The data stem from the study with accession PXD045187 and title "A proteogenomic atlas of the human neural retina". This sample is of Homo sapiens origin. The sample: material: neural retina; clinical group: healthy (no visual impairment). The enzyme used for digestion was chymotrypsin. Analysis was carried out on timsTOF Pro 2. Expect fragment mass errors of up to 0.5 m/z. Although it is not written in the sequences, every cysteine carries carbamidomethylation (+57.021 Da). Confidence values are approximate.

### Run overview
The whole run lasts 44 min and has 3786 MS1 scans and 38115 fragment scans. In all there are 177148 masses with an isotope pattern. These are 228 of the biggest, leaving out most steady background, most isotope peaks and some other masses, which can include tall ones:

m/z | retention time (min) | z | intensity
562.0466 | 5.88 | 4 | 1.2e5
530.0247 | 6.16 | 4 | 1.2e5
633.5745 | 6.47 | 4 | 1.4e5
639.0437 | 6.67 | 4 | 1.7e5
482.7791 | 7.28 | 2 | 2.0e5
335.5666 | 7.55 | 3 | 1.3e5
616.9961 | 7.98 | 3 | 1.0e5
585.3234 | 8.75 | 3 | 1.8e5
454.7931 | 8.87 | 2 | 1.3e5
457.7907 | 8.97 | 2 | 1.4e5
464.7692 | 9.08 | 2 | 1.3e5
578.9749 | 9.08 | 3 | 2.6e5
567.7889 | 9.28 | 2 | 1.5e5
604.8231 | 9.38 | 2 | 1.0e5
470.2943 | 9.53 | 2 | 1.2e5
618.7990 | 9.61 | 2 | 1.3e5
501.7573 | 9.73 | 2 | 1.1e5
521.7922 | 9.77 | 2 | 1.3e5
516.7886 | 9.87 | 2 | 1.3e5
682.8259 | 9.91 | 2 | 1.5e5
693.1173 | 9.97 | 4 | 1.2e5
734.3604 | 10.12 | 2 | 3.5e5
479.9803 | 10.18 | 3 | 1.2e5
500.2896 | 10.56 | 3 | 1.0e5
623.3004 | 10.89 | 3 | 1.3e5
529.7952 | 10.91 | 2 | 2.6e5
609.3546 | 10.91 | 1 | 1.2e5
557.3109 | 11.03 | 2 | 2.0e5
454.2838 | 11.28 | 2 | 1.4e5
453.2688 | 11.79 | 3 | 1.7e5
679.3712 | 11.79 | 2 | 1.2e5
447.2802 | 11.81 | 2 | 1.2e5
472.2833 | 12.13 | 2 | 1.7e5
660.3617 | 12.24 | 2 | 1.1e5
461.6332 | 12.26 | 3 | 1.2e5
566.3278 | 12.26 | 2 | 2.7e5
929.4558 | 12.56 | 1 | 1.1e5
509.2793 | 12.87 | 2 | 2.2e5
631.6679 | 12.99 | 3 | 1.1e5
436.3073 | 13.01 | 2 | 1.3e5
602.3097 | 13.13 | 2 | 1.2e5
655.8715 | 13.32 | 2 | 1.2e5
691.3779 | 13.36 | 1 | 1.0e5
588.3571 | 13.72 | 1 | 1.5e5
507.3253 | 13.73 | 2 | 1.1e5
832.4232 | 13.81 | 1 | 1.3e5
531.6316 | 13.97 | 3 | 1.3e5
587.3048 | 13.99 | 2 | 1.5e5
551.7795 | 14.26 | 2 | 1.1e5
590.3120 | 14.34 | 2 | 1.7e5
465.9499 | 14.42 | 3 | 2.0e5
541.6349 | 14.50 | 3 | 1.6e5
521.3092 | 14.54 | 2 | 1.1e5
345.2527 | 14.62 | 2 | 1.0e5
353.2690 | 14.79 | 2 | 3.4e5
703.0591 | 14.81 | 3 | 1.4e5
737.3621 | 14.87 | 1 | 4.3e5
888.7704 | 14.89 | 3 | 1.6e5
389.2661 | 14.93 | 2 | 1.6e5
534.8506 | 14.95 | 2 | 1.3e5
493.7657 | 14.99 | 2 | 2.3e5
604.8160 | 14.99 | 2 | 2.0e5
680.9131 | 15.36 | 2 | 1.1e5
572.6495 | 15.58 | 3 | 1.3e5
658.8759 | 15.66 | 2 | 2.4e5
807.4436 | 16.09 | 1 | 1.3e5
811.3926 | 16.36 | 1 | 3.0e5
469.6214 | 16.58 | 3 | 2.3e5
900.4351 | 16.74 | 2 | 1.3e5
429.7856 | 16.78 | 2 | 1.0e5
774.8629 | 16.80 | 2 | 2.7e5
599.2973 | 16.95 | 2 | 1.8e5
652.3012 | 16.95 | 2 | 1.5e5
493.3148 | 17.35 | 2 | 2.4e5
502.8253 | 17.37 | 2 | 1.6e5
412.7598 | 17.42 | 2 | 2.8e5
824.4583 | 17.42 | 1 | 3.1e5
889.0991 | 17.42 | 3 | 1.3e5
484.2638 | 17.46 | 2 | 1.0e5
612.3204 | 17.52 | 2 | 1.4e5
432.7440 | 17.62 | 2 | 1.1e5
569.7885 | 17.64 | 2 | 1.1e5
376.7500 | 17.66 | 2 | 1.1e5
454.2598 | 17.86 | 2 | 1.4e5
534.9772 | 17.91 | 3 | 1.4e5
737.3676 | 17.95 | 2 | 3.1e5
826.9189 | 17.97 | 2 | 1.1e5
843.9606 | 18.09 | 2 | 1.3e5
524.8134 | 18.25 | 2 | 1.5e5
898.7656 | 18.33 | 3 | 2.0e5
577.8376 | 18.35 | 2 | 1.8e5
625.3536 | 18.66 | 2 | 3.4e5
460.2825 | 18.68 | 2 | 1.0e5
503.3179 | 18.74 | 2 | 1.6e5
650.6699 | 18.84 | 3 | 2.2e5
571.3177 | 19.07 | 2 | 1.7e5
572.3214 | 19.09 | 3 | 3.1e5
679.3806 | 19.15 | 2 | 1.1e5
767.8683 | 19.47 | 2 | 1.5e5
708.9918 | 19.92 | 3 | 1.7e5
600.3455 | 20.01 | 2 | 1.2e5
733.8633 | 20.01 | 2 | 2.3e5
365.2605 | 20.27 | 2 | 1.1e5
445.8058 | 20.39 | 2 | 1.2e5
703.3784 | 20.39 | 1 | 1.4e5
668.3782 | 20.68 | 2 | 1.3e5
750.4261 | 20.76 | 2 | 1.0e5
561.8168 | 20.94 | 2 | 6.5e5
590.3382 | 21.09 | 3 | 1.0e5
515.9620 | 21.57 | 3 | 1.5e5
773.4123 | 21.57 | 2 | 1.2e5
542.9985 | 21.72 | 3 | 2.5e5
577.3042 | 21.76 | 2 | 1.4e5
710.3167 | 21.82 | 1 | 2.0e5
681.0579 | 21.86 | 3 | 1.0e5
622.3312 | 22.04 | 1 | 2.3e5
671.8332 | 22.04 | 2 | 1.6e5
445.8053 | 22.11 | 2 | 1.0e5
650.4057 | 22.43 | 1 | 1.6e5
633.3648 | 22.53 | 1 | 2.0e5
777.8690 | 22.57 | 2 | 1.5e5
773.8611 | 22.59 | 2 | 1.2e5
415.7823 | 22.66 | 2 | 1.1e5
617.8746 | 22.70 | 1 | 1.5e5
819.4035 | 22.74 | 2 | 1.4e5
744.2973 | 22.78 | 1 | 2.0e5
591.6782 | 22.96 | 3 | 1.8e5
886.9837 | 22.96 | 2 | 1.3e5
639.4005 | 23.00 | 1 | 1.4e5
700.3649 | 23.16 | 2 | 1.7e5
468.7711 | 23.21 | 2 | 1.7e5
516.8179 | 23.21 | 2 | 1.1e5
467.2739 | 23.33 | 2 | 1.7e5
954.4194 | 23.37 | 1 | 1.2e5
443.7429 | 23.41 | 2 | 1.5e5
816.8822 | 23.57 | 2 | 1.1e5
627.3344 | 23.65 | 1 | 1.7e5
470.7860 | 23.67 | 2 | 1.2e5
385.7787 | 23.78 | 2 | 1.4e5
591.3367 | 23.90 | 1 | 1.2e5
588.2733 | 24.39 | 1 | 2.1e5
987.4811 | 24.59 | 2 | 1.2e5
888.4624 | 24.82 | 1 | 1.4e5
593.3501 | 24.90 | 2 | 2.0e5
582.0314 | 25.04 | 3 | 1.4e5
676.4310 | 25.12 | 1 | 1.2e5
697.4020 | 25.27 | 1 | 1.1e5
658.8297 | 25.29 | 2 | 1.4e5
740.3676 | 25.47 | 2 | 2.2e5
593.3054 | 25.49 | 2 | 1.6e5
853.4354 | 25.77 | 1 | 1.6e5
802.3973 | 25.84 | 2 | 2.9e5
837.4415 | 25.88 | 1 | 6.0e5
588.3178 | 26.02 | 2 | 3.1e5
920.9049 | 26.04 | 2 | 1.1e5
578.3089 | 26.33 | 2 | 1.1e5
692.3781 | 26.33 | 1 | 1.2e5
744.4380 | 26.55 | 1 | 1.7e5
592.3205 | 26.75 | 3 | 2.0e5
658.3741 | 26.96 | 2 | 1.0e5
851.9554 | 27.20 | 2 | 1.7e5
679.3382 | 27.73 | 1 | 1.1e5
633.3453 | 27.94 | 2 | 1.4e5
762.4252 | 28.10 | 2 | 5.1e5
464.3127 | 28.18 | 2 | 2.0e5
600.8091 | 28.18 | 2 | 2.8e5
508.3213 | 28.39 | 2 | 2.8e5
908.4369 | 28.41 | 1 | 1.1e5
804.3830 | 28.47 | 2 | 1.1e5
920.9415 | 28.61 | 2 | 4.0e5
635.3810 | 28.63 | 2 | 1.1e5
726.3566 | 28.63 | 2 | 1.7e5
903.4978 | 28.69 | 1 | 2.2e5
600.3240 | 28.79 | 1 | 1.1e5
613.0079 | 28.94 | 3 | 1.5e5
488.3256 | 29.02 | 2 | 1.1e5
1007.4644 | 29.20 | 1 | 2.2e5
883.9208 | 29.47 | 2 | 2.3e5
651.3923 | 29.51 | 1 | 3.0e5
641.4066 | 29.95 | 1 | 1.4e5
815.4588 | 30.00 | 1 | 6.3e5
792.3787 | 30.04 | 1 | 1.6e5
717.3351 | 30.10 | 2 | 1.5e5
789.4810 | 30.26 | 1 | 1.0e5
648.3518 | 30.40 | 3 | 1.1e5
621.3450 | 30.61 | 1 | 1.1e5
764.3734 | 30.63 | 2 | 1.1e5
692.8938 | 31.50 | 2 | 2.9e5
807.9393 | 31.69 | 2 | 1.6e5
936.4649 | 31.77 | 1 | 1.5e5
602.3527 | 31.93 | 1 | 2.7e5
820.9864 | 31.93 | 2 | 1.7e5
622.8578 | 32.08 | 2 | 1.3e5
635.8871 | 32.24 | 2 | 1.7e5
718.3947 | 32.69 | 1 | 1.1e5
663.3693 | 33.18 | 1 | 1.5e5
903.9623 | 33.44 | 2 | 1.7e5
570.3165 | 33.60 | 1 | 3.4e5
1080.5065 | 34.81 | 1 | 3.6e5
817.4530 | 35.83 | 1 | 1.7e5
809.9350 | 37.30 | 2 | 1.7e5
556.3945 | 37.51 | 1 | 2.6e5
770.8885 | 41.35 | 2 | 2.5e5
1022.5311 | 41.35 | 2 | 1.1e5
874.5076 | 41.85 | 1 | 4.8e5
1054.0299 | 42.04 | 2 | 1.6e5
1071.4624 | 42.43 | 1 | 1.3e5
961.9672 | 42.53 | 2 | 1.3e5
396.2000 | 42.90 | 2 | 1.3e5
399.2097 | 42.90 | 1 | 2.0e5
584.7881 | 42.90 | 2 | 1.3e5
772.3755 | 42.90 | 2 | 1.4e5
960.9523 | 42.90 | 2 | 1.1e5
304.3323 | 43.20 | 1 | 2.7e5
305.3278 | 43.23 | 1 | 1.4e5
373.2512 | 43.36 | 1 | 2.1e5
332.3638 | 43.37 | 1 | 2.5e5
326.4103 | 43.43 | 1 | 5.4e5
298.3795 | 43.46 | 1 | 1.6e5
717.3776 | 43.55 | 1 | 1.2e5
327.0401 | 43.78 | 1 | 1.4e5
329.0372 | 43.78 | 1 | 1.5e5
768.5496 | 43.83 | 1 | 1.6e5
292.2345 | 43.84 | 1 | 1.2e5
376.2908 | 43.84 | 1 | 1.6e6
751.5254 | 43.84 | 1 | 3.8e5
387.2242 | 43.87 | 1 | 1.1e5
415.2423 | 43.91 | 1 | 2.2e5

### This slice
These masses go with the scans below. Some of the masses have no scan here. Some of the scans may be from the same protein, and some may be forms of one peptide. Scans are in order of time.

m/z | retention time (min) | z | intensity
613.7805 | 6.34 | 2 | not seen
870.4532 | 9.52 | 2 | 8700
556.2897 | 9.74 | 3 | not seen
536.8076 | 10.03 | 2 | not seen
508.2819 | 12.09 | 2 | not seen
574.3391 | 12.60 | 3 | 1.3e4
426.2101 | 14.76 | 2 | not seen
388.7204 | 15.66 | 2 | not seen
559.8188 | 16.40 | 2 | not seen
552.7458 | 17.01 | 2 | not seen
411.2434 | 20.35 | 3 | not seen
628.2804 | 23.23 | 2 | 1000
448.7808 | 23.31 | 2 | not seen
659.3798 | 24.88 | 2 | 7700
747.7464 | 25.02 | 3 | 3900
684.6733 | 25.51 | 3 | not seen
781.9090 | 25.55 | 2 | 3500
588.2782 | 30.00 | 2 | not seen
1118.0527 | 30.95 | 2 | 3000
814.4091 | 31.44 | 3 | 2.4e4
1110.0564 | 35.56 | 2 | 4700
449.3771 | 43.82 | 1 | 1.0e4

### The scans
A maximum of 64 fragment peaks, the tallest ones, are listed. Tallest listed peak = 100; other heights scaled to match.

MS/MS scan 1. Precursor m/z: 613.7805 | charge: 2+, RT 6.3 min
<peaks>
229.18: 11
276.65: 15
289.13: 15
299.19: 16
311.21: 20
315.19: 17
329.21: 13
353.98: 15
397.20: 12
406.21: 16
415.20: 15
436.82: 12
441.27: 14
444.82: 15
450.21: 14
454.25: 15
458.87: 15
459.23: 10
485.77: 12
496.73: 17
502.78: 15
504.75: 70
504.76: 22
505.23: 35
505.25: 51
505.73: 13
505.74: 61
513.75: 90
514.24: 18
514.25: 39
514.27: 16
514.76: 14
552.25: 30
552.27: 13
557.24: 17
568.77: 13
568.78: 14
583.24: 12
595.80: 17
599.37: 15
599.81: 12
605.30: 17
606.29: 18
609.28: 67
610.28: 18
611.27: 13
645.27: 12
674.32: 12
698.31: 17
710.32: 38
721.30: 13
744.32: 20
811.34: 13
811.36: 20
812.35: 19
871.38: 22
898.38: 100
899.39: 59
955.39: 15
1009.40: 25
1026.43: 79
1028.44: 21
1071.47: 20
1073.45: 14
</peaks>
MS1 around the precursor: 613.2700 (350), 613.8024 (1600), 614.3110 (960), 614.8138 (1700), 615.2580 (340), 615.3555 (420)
Candidate: TVQSTTGHCVH
Match confidence: secure
From: Heterogeneous nuclear ribonucleoprotein F (HNRNPF, P52597)
Fragment matches:
y3	415.20
y4	552.25
y5	609.28
y6	710.32
y7	811.36
y7++	406.21
y8	898.38
y9	1026.43
y9++	513.75
b3	329.21
b10	1071.47
y3-H2O	397.20
y9-NH3	1009.40
b3-H2O	311.21
b9-NH3	955.39
y5 M+1	610.28
y8 M+1	899.39

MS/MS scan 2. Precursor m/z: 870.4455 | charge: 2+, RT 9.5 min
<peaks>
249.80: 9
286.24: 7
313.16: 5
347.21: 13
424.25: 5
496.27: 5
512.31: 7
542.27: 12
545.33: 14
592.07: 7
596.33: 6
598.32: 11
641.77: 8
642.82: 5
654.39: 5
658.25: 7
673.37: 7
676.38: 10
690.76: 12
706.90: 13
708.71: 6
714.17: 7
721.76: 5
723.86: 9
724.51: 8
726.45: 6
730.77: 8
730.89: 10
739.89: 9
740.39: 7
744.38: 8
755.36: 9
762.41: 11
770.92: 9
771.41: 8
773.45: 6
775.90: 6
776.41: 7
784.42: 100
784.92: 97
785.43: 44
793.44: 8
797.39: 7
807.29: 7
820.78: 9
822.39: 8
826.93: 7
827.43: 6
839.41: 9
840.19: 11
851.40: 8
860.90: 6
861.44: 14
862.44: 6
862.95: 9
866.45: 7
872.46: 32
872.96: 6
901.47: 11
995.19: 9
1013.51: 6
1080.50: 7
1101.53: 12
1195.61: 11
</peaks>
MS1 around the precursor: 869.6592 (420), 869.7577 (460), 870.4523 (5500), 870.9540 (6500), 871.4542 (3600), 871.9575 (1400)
Candidate: TAPPGSKEAEVQAKQQA
Match confidence: probable
From: Adapter SH3BGRL (SH3BGRL, O75368)
Fragment matches:
y5	545.33
y6	673.37
y8	901.47
y10	1101.53
y15++	784.42
b5	424.25
b9	839.41
b12	1195.61
b12++	598.32
y7-NH3	755.36
b9-NH3	822.39
a8	740.39
parent-H2O++	861.44

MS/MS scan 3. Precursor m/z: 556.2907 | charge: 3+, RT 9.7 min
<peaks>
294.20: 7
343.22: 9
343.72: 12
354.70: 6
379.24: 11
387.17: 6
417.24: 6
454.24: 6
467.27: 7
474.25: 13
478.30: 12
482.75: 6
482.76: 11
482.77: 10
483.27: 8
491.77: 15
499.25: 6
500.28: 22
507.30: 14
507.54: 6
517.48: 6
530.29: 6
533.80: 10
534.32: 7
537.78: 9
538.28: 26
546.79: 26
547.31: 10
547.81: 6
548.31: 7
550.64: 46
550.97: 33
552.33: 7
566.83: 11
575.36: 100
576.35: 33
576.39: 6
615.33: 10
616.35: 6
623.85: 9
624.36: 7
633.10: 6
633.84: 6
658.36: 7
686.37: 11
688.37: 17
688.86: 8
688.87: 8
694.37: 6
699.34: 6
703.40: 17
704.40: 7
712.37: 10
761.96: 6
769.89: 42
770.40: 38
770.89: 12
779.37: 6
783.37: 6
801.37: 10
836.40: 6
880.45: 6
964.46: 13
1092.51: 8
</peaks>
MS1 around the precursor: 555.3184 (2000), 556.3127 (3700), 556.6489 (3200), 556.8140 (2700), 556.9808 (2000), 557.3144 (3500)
Candidate: KYEDKDGKQPVGRF
Match confidence: secure
From: Aflatoxin B1 aldehyde reductase member 2 (AKR7A2, O43488) (or a close relative)
Fragment matches:
y3	379.24
y4	478.30
y5	575.36
y6	703.40
y11++	623.85
y12++	688.37
y13++	769.89
b6	779.37
b7	836.40
b8	964.46
b8++	482.76
b9	1092.51
b9++	546.79
y6-NH3	686.37
b9-H2O++	537.78
parent-H2O+++	550.64
y5 M+1	576.35
y6 M+1	704.40

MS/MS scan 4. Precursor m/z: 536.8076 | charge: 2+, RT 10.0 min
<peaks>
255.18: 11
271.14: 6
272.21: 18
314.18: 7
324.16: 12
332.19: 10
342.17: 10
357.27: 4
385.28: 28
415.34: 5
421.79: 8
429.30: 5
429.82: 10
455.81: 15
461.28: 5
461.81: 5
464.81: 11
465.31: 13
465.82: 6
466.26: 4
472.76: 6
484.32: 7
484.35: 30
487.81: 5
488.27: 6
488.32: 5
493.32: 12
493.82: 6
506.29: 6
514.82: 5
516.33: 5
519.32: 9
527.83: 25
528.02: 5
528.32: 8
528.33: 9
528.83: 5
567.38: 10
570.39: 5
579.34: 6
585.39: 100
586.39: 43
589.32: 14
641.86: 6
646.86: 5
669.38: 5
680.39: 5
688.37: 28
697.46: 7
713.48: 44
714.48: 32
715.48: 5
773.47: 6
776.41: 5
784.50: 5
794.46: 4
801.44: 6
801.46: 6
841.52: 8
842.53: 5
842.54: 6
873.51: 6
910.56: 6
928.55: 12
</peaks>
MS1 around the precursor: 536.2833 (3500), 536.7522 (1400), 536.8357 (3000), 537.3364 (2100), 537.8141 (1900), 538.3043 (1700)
Candidate: SGSGAKTVIPR
Match confidence: secure
From: Cytosolic non-specific dipeptidase (CNDP2, Q96KP4)
Fragment matches:
y2	272.21
y3	385.28
y4	484.35
y5	585.39
y6	713.48
y6++	357.27
y8	841.52
y9	928.55
y9++	464.81
y10++	493.32
b6	488.27
b7	589.32
b8	688.37
b9	801.44
y2-NH3	255.18
y5-H2O	567.38
y9-H2O	910.56
y9-H2O++	455.81
b4-H2O	271.14
b5-H2O	342.17
a5	332.19
a9	773.47
parent-H2O++	527.83
y5 M+1	586.39
y8 M+1	842.53

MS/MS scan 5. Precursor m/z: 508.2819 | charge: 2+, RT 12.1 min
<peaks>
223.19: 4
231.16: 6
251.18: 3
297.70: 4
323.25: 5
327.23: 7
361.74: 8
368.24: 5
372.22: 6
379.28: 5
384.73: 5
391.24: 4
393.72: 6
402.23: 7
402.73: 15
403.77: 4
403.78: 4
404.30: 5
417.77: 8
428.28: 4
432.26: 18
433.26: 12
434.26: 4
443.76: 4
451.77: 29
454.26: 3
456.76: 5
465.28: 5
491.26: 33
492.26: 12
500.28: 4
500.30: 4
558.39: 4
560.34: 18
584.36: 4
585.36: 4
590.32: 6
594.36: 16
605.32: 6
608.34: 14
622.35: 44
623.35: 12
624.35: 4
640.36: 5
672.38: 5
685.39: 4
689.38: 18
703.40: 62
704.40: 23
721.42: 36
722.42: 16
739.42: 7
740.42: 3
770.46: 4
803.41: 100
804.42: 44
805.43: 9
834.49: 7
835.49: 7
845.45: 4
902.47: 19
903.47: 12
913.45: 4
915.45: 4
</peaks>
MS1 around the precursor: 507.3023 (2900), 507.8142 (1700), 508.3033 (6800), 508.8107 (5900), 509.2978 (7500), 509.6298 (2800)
Candidate: LVNEKHIY
Match confidence: secure
From: Aspartate aminotransferase, cytoplasmic (GOT1, P17174)
Fragment matches:
y3	432.26
y4	560.34
y5	689.38
y6	803.41
y6++	402.23
y7	902.47
y7++	451.77
b3	327.23
b5	584.36
b6	721.42
b7	834.49
b7++	417.77
y5-NH3	672.38
b6-H2O	703.40
a4	428.28
b6 M+1	722.42
y6 M+1	804.42
y7 M+1	903.47

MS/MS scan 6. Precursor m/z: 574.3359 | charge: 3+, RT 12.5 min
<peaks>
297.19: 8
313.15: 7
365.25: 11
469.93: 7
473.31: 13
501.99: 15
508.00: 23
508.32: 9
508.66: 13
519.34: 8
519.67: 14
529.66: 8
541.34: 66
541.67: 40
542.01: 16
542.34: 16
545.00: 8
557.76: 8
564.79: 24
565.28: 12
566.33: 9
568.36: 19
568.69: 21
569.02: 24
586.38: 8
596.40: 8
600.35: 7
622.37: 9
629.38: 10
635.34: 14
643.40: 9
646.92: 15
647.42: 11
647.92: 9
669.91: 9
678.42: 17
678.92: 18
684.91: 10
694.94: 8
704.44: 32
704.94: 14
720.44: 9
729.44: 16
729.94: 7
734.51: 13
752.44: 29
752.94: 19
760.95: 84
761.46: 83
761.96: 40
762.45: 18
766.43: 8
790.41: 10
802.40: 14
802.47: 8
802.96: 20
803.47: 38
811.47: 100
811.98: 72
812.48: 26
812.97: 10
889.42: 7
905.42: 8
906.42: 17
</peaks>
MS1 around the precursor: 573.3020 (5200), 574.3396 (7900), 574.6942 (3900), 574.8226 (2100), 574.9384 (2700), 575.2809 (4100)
Candidate: unassigned

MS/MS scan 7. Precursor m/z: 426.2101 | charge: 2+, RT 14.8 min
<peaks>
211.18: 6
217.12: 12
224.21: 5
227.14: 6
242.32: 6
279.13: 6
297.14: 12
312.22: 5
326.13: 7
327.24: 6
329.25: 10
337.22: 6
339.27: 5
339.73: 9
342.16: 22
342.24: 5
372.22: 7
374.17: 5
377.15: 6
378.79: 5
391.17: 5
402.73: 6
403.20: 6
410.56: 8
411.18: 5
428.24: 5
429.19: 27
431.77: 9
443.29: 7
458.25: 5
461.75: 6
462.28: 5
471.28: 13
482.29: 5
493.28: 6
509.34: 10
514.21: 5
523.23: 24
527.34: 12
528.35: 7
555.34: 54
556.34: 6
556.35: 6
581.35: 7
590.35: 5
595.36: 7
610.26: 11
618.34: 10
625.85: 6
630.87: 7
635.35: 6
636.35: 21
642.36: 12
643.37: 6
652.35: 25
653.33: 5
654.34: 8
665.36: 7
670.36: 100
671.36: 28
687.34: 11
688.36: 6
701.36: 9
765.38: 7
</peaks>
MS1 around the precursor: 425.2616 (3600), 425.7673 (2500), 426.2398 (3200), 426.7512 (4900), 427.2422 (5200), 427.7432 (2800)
Candidate: KLSPEDY
Match confidence: probable
From: Cathepsin D (CTSD, P07339)
Fragment matches:
y2	297.14
y4	523.23
y5	610.26
b2	242.32
b3	329.25
b5	555.34
b6	670.36
y2-H2O	279.13
b2-H2O	224.21
b3-NH3	312.22
b6-H2O	652.35
a5	527.34
a6	642.36
b5 M+1	556.34
b6 M+1	671.36

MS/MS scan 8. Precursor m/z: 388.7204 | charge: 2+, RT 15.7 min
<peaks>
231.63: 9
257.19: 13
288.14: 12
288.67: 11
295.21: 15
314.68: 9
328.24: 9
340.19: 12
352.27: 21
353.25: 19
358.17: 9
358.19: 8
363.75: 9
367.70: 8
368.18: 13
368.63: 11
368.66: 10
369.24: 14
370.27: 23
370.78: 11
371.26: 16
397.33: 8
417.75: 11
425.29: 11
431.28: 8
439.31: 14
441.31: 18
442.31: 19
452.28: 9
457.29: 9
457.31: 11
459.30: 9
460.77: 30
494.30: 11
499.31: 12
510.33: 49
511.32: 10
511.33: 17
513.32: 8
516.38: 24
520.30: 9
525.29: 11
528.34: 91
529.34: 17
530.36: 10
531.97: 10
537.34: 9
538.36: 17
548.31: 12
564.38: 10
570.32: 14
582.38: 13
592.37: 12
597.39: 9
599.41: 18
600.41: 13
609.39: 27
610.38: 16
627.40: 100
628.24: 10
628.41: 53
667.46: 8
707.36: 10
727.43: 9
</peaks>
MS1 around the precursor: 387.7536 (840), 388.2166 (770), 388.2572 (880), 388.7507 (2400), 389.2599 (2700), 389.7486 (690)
Candidate: KQIASVM
Match confidence: favoured
Runners-up: KGAIASVM, outside chance
From: Aspartate aminotransferase, cytoplasmic (GOT1, P17174), if the peptide is right
Fragment matches, assuming the first:
y5	520.30
b2	257.19
b3	370.27
b4	441.31
b5	528.34
b6	627.40
b3-H2O	352.27
b5-H2O	510.33
b6-H2O	609.39
b5 M+1	529.34
b6 M+1	628.24

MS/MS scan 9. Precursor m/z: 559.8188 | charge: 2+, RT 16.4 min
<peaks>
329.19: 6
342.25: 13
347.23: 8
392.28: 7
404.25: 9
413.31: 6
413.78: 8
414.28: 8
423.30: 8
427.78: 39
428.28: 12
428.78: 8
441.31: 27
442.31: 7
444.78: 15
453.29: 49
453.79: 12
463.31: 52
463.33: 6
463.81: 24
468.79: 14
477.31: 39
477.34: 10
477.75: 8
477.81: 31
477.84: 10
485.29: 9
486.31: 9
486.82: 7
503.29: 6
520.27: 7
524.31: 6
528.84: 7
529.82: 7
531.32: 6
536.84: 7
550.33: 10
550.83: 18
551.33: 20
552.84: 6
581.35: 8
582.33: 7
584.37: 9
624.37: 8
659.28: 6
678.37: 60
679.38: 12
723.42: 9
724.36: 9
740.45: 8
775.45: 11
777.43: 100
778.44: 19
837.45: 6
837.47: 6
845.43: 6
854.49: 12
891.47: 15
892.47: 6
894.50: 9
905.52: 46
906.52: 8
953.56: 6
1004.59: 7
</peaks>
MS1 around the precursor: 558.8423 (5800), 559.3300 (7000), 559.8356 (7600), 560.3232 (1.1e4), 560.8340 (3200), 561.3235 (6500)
Candidate: GGVKVERQVF
Match confidence: secure
From: Cathepsin D (CTSD, P07339)
Fragment matches:
y5	678.37
y6	777.43
y7	905.52
y7++	453.29
y8	1004.59
b4	342.25
b5	441.31
b8	854.49
b8++	427.78
b9	953.56
b9++	477.31
b5-H2O	423.30
b8-NH3	837.45
a5	413.31
parent-H2O++	550.83
b5 M+1	442.31
y5 M+1	679.38
y6 M+1	778.44
y7 M+1	906.52

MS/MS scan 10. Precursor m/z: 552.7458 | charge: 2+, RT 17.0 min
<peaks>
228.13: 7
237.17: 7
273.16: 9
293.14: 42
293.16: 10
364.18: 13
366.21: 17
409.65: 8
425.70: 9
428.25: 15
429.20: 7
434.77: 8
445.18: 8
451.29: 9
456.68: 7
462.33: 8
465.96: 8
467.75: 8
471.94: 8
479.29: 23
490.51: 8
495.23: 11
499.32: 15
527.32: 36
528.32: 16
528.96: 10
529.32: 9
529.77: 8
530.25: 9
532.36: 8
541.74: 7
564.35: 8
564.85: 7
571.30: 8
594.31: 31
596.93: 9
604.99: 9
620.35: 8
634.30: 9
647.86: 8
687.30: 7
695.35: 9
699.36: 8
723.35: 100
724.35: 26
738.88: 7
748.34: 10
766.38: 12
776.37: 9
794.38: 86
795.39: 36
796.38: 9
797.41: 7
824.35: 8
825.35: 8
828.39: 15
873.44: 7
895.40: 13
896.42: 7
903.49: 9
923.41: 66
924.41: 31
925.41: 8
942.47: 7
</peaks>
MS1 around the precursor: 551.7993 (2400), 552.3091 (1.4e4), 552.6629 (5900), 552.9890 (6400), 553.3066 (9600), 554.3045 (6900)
Candidate: VHELDEAEY
Match confidence: secure
From: Proteasome activator complex subunit 1 (PSME1, Q06323)
Fragment matches:
b2	237.17
b3	366.21
b4	479.29
b5	594.31
b6	723.35
b7	794.38
b8	923.41
y2-H2O	293.14
y3-H2O	364.18
b7-H2O	776.37
a4	451.29
a6	695.35
a7	766.38
a8	895.40
b6 M+1	724.35
b7 M+1	795.39
b8 M+1	924.41

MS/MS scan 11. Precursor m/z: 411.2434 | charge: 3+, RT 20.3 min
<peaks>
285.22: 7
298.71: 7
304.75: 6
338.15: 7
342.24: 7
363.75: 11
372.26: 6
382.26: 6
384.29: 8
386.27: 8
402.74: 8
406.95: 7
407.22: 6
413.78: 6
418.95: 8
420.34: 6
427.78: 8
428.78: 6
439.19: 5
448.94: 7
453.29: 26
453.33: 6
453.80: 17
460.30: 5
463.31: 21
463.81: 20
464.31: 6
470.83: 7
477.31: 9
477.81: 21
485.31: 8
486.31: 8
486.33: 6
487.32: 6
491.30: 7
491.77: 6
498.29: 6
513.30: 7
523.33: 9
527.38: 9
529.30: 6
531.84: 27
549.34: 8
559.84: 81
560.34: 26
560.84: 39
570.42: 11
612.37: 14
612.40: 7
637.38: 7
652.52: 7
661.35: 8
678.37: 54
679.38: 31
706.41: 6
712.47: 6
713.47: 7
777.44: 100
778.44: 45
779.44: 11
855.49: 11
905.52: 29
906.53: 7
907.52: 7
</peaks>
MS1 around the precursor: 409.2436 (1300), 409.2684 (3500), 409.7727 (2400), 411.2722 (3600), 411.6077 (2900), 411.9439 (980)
Compared with scan 9, this peptide measures about 113.09 Da heavier. The peaks in common include that scan's y5, y6, y7 and y7++.
Candidate: LGGVKVERQVF
Match confidence: secure
From: Cathepsin D (CTSD, P07339)
Fragment matches:
y4	549.34
y5	678.37
y6	777.44
y7	905.52
y7++	453.29
y10++	559.84
b7++	342.24
b8++	420.34
y5 M+1	679.38
y6 M+1	778.44
y7 M+1	906.53

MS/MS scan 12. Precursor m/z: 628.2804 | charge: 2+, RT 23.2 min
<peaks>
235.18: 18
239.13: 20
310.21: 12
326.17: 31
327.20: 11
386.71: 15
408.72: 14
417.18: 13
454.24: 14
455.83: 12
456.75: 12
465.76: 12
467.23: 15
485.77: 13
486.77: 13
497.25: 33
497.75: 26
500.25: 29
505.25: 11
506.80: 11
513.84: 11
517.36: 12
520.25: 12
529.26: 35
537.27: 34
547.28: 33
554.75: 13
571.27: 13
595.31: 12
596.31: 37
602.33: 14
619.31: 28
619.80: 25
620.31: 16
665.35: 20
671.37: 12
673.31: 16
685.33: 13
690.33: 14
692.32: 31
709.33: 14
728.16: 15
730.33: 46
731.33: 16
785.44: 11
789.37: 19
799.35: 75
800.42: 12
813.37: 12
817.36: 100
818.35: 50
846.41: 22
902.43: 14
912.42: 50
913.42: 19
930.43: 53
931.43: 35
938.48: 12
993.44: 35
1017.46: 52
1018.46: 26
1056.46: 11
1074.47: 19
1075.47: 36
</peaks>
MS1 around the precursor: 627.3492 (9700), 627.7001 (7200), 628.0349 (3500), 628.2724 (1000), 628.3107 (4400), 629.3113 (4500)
Candidate: DIHYGSGSLSGY
Match confidence: secure
From: Cathepsin D (CTSD, P07339)
Fragment matches:
y2	239.13
y3	326.17
b4	529.26
b6	673.31
b7	730.33
b8	817.36
b9	930.43
b10	1017.46
b11	1074.47
y8-H2O	709.33
b8-H2O	799.35
b9-H2O	912.42
b11-H2O	1056.46
a8	789.37
a9	902.43
parent-H2O++	619.31
b7 M+1	731.33
b8-H2O M+1	800.42
b8 M+1	818.35
b9-H2O M+1	913.42
b9 M+1	931.43
b10 M+1	1018.46

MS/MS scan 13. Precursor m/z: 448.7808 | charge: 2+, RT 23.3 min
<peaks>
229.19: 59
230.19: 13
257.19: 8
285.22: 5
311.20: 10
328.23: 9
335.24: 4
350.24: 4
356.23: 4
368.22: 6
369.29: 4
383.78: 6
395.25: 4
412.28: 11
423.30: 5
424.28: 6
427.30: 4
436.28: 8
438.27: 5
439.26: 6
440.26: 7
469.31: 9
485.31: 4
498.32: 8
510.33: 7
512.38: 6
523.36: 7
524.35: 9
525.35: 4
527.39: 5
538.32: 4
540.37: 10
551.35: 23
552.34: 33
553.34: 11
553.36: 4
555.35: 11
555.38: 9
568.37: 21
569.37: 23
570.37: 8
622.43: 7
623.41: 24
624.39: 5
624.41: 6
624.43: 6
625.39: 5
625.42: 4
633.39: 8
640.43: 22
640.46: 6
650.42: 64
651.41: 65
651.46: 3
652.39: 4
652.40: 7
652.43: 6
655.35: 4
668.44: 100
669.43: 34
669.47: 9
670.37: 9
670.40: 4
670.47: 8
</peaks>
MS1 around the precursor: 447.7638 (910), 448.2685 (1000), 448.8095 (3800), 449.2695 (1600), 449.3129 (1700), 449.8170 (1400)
Candidate: QKIAGAVPL
Match confidence: uncertain
Runners-up: QKAIGAVPL, outside chance
Fragment matches, assuming the first:
y3	328.23
y6	527.39
y7	640.43
b2	257.19
b5	498.32
b6	569.37
b7	668.44
b4-H2O	423.30
b4-NH3	424.28
b6-H2O	551.35
b6-NH3	552.34
b7-H2O	650.42
b7-NH3	651.41
y2 or a2	229.19
b6-NH3 M+1	553.34
b6 M+1	570.37
b7 M+1	669.43

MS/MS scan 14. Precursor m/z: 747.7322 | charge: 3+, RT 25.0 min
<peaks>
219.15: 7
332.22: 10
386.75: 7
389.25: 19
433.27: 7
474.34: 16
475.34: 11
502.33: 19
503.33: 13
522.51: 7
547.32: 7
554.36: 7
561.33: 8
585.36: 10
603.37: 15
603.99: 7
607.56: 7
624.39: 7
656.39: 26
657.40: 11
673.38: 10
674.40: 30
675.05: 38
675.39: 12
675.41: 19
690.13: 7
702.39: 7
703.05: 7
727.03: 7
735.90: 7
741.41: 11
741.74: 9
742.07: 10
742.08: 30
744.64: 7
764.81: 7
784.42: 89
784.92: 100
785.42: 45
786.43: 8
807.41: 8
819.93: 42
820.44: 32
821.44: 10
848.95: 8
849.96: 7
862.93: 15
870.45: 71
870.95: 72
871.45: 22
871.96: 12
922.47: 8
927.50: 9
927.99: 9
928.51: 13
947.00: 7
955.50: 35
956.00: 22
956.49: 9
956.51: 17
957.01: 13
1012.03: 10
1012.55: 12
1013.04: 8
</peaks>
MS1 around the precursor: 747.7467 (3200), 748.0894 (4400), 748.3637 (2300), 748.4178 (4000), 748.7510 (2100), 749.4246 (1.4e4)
Against scan 2, this peptide measures about 501.30 Da heavier. The peaks in common include scan 2's y6 and y15++. Shifted by that mass, divided by the ion's charge: scan 2's b12++ to 848.95 (b17++ here).
Candidate: AFLGLTAPPGSKEAEVQAKQQA
Match confidence: secure
From: Adapter SH3BGRL (SH3BGRL, O75368)
Fragment matches:
y4	474.34
y6	673.38
y15++	784.42
y16++	819.93
y17++	870.45
y19++	955.50
y20++	1012.03
b2	219.15
b3	332.22
b4	389.25
b5	502.33
b6	603.37
b7	674.40
b17++	848.95
b6-H2O	585.36
b7-H2O or y6-NH3	656.39
b11 or b20++	1012.55
parent-H2O+++	742.08

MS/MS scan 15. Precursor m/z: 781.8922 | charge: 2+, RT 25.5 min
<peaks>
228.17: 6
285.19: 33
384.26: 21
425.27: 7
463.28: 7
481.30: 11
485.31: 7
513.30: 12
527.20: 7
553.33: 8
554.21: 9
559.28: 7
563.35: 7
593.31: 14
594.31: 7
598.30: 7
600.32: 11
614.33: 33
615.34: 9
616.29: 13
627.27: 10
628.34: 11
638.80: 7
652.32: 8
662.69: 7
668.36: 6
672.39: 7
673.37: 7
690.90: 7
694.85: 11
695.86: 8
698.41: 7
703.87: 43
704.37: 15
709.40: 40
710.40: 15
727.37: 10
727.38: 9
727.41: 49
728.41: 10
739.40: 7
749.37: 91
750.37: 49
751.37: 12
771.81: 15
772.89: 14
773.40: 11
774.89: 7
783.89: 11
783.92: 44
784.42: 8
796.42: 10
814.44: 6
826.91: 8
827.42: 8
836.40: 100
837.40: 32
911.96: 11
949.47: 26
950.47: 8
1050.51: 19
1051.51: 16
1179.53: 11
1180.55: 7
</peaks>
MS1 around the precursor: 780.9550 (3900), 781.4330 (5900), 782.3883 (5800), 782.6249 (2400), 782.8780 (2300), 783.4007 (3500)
Candidate: GVQVETISPGDGRTF
Match confidence: secure
From: Peptidyl-prolyl cis-trans isomerase FKBP1A (FKBP1A, P62942)
Fragment matches:
y6	652.32
y7	749.37
y8	836.40
y9	949.47
y10	1050.51
y11	1179.53
y13++	703.87
b3	285.19
b4	384.26
b5	513.30
b6	614.33
b7	727.41
b8	814.44
y4-NH3	463.28
y13-H2O++	694.85
b7-H2O	709.40
b8-H2O	796.42
a5	485.31
b6 M+1	615.34
b7 M+1	728.41
y7 M+1	750.37
y8 M+1	837.40
y10 M+1	1051.51
y11 M+1	1180.55

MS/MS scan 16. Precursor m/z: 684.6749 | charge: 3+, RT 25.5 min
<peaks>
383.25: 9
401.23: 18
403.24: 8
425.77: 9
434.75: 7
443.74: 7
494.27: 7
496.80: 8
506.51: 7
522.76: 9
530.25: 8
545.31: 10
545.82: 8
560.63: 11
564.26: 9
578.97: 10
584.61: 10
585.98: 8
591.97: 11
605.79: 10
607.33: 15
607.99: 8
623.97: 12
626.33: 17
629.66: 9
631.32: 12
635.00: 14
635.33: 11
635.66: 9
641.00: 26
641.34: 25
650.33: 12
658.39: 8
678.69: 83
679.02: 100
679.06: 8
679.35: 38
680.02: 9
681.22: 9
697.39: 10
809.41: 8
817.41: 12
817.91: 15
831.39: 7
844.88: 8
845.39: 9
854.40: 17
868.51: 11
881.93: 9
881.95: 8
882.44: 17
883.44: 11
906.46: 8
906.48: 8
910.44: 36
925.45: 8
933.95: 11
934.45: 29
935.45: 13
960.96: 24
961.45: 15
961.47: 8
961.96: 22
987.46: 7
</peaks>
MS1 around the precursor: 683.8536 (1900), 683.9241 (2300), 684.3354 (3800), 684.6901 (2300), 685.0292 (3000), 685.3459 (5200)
Candidate: EGQHKALSTCASHVTVVDL
Match confidence: uncertain
Runners-up: KSLDTYCFLVFATICIT, outside chance
From: Olfactory receptor 4X1 (OR4X1, Q8NH49), if the peptide is right
Fragment matches, assuming the first:
b18++	960.96
b16-H2O++	844.88
parent-H2O+++	679.02

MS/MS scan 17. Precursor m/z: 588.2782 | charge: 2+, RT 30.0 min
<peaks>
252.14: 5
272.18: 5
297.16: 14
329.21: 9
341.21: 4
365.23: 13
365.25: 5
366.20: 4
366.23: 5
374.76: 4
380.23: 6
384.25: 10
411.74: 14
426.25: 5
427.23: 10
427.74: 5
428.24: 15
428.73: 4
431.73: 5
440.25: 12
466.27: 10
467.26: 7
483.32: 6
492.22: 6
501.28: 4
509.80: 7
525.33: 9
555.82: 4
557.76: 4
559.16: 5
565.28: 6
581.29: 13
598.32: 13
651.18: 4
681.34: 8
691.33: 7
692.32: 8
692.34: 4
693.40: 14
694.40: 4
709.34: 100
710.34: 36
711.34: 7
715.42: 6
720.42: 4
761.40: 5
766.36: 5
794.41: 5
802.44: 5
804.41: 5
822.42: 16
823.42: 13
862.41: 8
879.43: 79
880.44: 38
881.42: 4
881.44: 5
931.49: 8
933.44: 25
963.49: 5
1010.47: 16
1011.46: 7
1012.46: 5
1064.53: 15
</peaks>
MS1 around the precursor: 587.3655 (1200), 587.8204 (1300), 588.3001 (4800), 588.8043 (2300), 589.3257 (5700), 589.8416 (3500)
Candidate: NHITDQIGMF
Match confidence: secure
From: Aspartate aminotransferase, cytoplasmic (GOT1, P17174)
Fragment matches:
y2	297.16
y4	467.26
y6	710.34
b2	252.14
b3	365.23
b4	466.27
b5	581.29
b6	709.34
b7	822.42
b7++	411.74
b8	879.43
b8++	440.25
b9	1010.47
y6-NH3	693.40
b6-H2O	691.33
b7-H2O	804.41
b8-NH3	862.41
a6	681.34
b6-NH3 or y6-H2O	692.32
y6-NH3 M+1	694.40
y6 M+1	711.34
b8 M+1	880.44
b9 M+1	1011.46

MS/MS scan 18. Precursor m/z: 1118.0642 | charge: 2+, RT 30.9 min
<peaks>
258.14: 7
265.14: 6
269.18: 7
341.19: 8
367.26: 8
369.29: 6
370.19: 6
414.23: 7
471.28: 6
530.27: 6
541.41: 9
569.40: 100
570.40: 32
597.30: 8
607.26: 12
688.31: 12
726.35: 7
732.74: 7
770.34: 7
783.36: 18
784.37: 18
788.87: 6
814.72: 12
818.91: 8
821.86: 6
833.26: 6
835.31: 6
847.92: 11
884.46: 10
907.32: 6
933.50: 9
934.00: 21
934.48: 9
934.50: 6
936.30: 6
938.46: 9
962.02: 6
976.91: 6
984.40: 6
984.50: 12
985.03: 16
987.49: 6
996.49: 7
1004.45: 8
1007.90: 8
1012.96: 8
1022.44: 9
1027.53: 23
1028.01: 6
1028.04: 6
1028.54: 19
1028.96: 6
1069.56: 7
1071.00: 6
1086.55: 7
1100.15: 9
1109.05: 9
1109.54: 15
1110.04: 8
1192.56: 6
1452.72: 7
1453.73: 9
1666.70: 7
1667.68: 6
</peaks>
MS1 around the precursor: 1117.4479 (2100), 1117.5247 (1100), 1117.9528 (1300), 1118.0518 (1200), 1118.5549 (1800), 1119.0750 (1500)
Candidate: SIRLVPNM(ox)TPEVVGEQVTSY
Match confidence: probable
From: Cytosolic non-specific dipeptidase (CNDP2, Q96KP4)
Fragment matches:
y2	269.18
y5	597.30
y6	726.35
y7	783.36
y15	1666.70
b5	569.40
b13	1452.72
b17++	933.50
b19++	1027.53
a5	541.41
parent-H2O++	1109.05
b5 M+1	570.40
y15 M+1	1667.68

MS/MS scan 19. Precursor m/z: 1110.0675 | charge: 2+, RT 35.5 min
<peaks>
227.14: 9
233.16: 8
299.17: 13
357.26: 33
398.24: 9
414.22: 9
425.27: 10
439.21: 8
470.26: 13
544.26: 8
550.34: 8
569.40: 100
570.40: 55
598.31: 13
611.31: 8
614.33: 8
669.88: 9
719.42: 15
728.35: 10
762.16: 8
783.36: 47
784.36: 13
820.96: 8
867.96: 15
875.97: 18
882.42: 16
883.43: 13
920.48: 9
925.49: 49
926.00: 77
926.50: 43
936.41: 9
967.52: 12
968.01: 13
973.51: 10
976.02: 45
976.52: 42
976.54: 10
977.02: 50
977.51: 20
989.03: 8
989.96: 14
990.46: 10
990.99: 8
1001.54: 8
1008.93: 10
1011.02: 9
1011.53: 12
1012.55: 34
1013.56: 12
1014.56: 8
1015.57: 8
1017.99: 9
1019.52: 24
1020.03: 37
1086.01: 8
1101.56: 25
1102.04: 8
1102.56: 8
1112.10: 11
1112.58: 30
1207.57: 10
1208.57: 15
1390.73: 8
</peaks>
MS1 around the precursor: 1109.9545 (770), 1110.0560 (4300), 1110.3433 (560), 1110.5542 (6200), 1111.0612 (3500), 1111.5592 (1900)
Compared with scan 18, the neutral mass is about 15.99 Da lighter. Recurring here: that scan's b5 and y7. Moved by the same mass, divided by the ion's charge: scan 18's b17++ to 925.49.
Candidate: SIRLVPNMTPEVVGEQVTSY
Match confidence: secure
From: Cytosolic non-specific dipeptidase (CNDP2, Q96KP4)
Fragment matches:
y7	783.36
y8	882.42
y11	1207.57
b3	357.26
b4	470.26
b5	569.40
b9	1012.55
b16++	875.97
b17++	925.49
b18++	976.02
b19++	1020.03
parent-NH3++	1102.04
y7 M+1	784.36
b9 M+1	1013.56

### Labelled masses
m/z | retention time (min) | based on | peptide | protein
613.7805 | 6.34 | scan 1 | TVQSTTGHCVH | HNRNPF
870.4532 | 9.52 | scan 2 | TAPPGSKEAEVQAKQQA | SH3BGRL
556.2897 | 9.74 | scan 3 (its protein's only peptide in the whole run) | KYEDKDGKQPVGRF | AKR7A2 (or a close relative) (rests on one peptide)
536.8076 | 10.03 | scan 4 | SGSGAKTVIPR | CNDP2
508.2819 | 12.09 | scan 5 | LVNEKHIY | GOT1
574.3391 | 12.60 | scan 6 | unknown | -
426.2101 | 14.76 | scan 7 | KLSPEDY | CTSD
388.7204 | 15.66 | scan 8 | KQIASVM (uncertain) | GOT1, if the peptide is right
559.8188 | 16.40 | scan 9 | GGVKVERQVF | CTSD
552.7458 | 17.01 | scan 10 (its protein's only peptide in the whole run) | VHELDEAEY | PSME1 (rests on one peptide)
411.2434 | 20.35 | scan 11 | LGGVKVERQVF | CTSD
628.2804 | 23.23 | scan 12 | DIHYGSGSLSGY | CTSD
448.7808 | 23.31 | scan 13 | QKIAGAVPL (only a guess) | -
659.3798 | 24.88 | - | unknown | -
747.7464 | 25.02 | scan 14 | AFLGLTAPPGSKEAEVQAKQQA | SH3BGRL
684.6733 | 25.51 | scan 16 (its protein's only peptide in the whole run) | EGQHKALSTCASHVTVVDL (uncertain) | OR4X1, if the peptide is right (rests on one peptide)
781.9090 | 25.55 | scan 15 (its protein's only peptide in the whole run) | GVQVETISPGDGRTF | FKBP1A (rests on one peptide)
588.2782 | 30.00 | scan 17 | NHITDQIGMF | GOT1
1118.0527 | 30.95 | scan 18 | SIRLVPNM(ox)TPEVVGEQVTSY | CNDP2
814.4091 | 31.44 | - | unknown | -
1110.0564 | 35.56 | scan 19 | SIRLVPNMTPEVVGEQVTSY | CNDP2
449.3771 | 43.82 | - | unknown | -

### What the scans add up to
- Scans 2 and 14: 2 peptides of Adapter SH3BGRL (SH3BGRL, O75368). These scans cover residues 93-114 of its 114 residues.
- Scans 4, 18 and 19: 2 peptides of Cytosolic non-specific dipeptidase (CNDP2, Q96KP4). These scans cover residues 324-334 and 341-360 of its 475 residues.
- Scans 5 and 17: 2 peptides of Aspartate aminotransferase, cytoplasmic (GOT1, P17174). These scans cover residues 352-361 and 374-381 of its 413 residues. Scan 8 may belong here too.
- Scans 7, 9, 11 and 12: 4 peptides of Cathepsin D (CTSD, P07339). These scans cover residues 139-150, 169-179 and 348-354 of its 412 residues.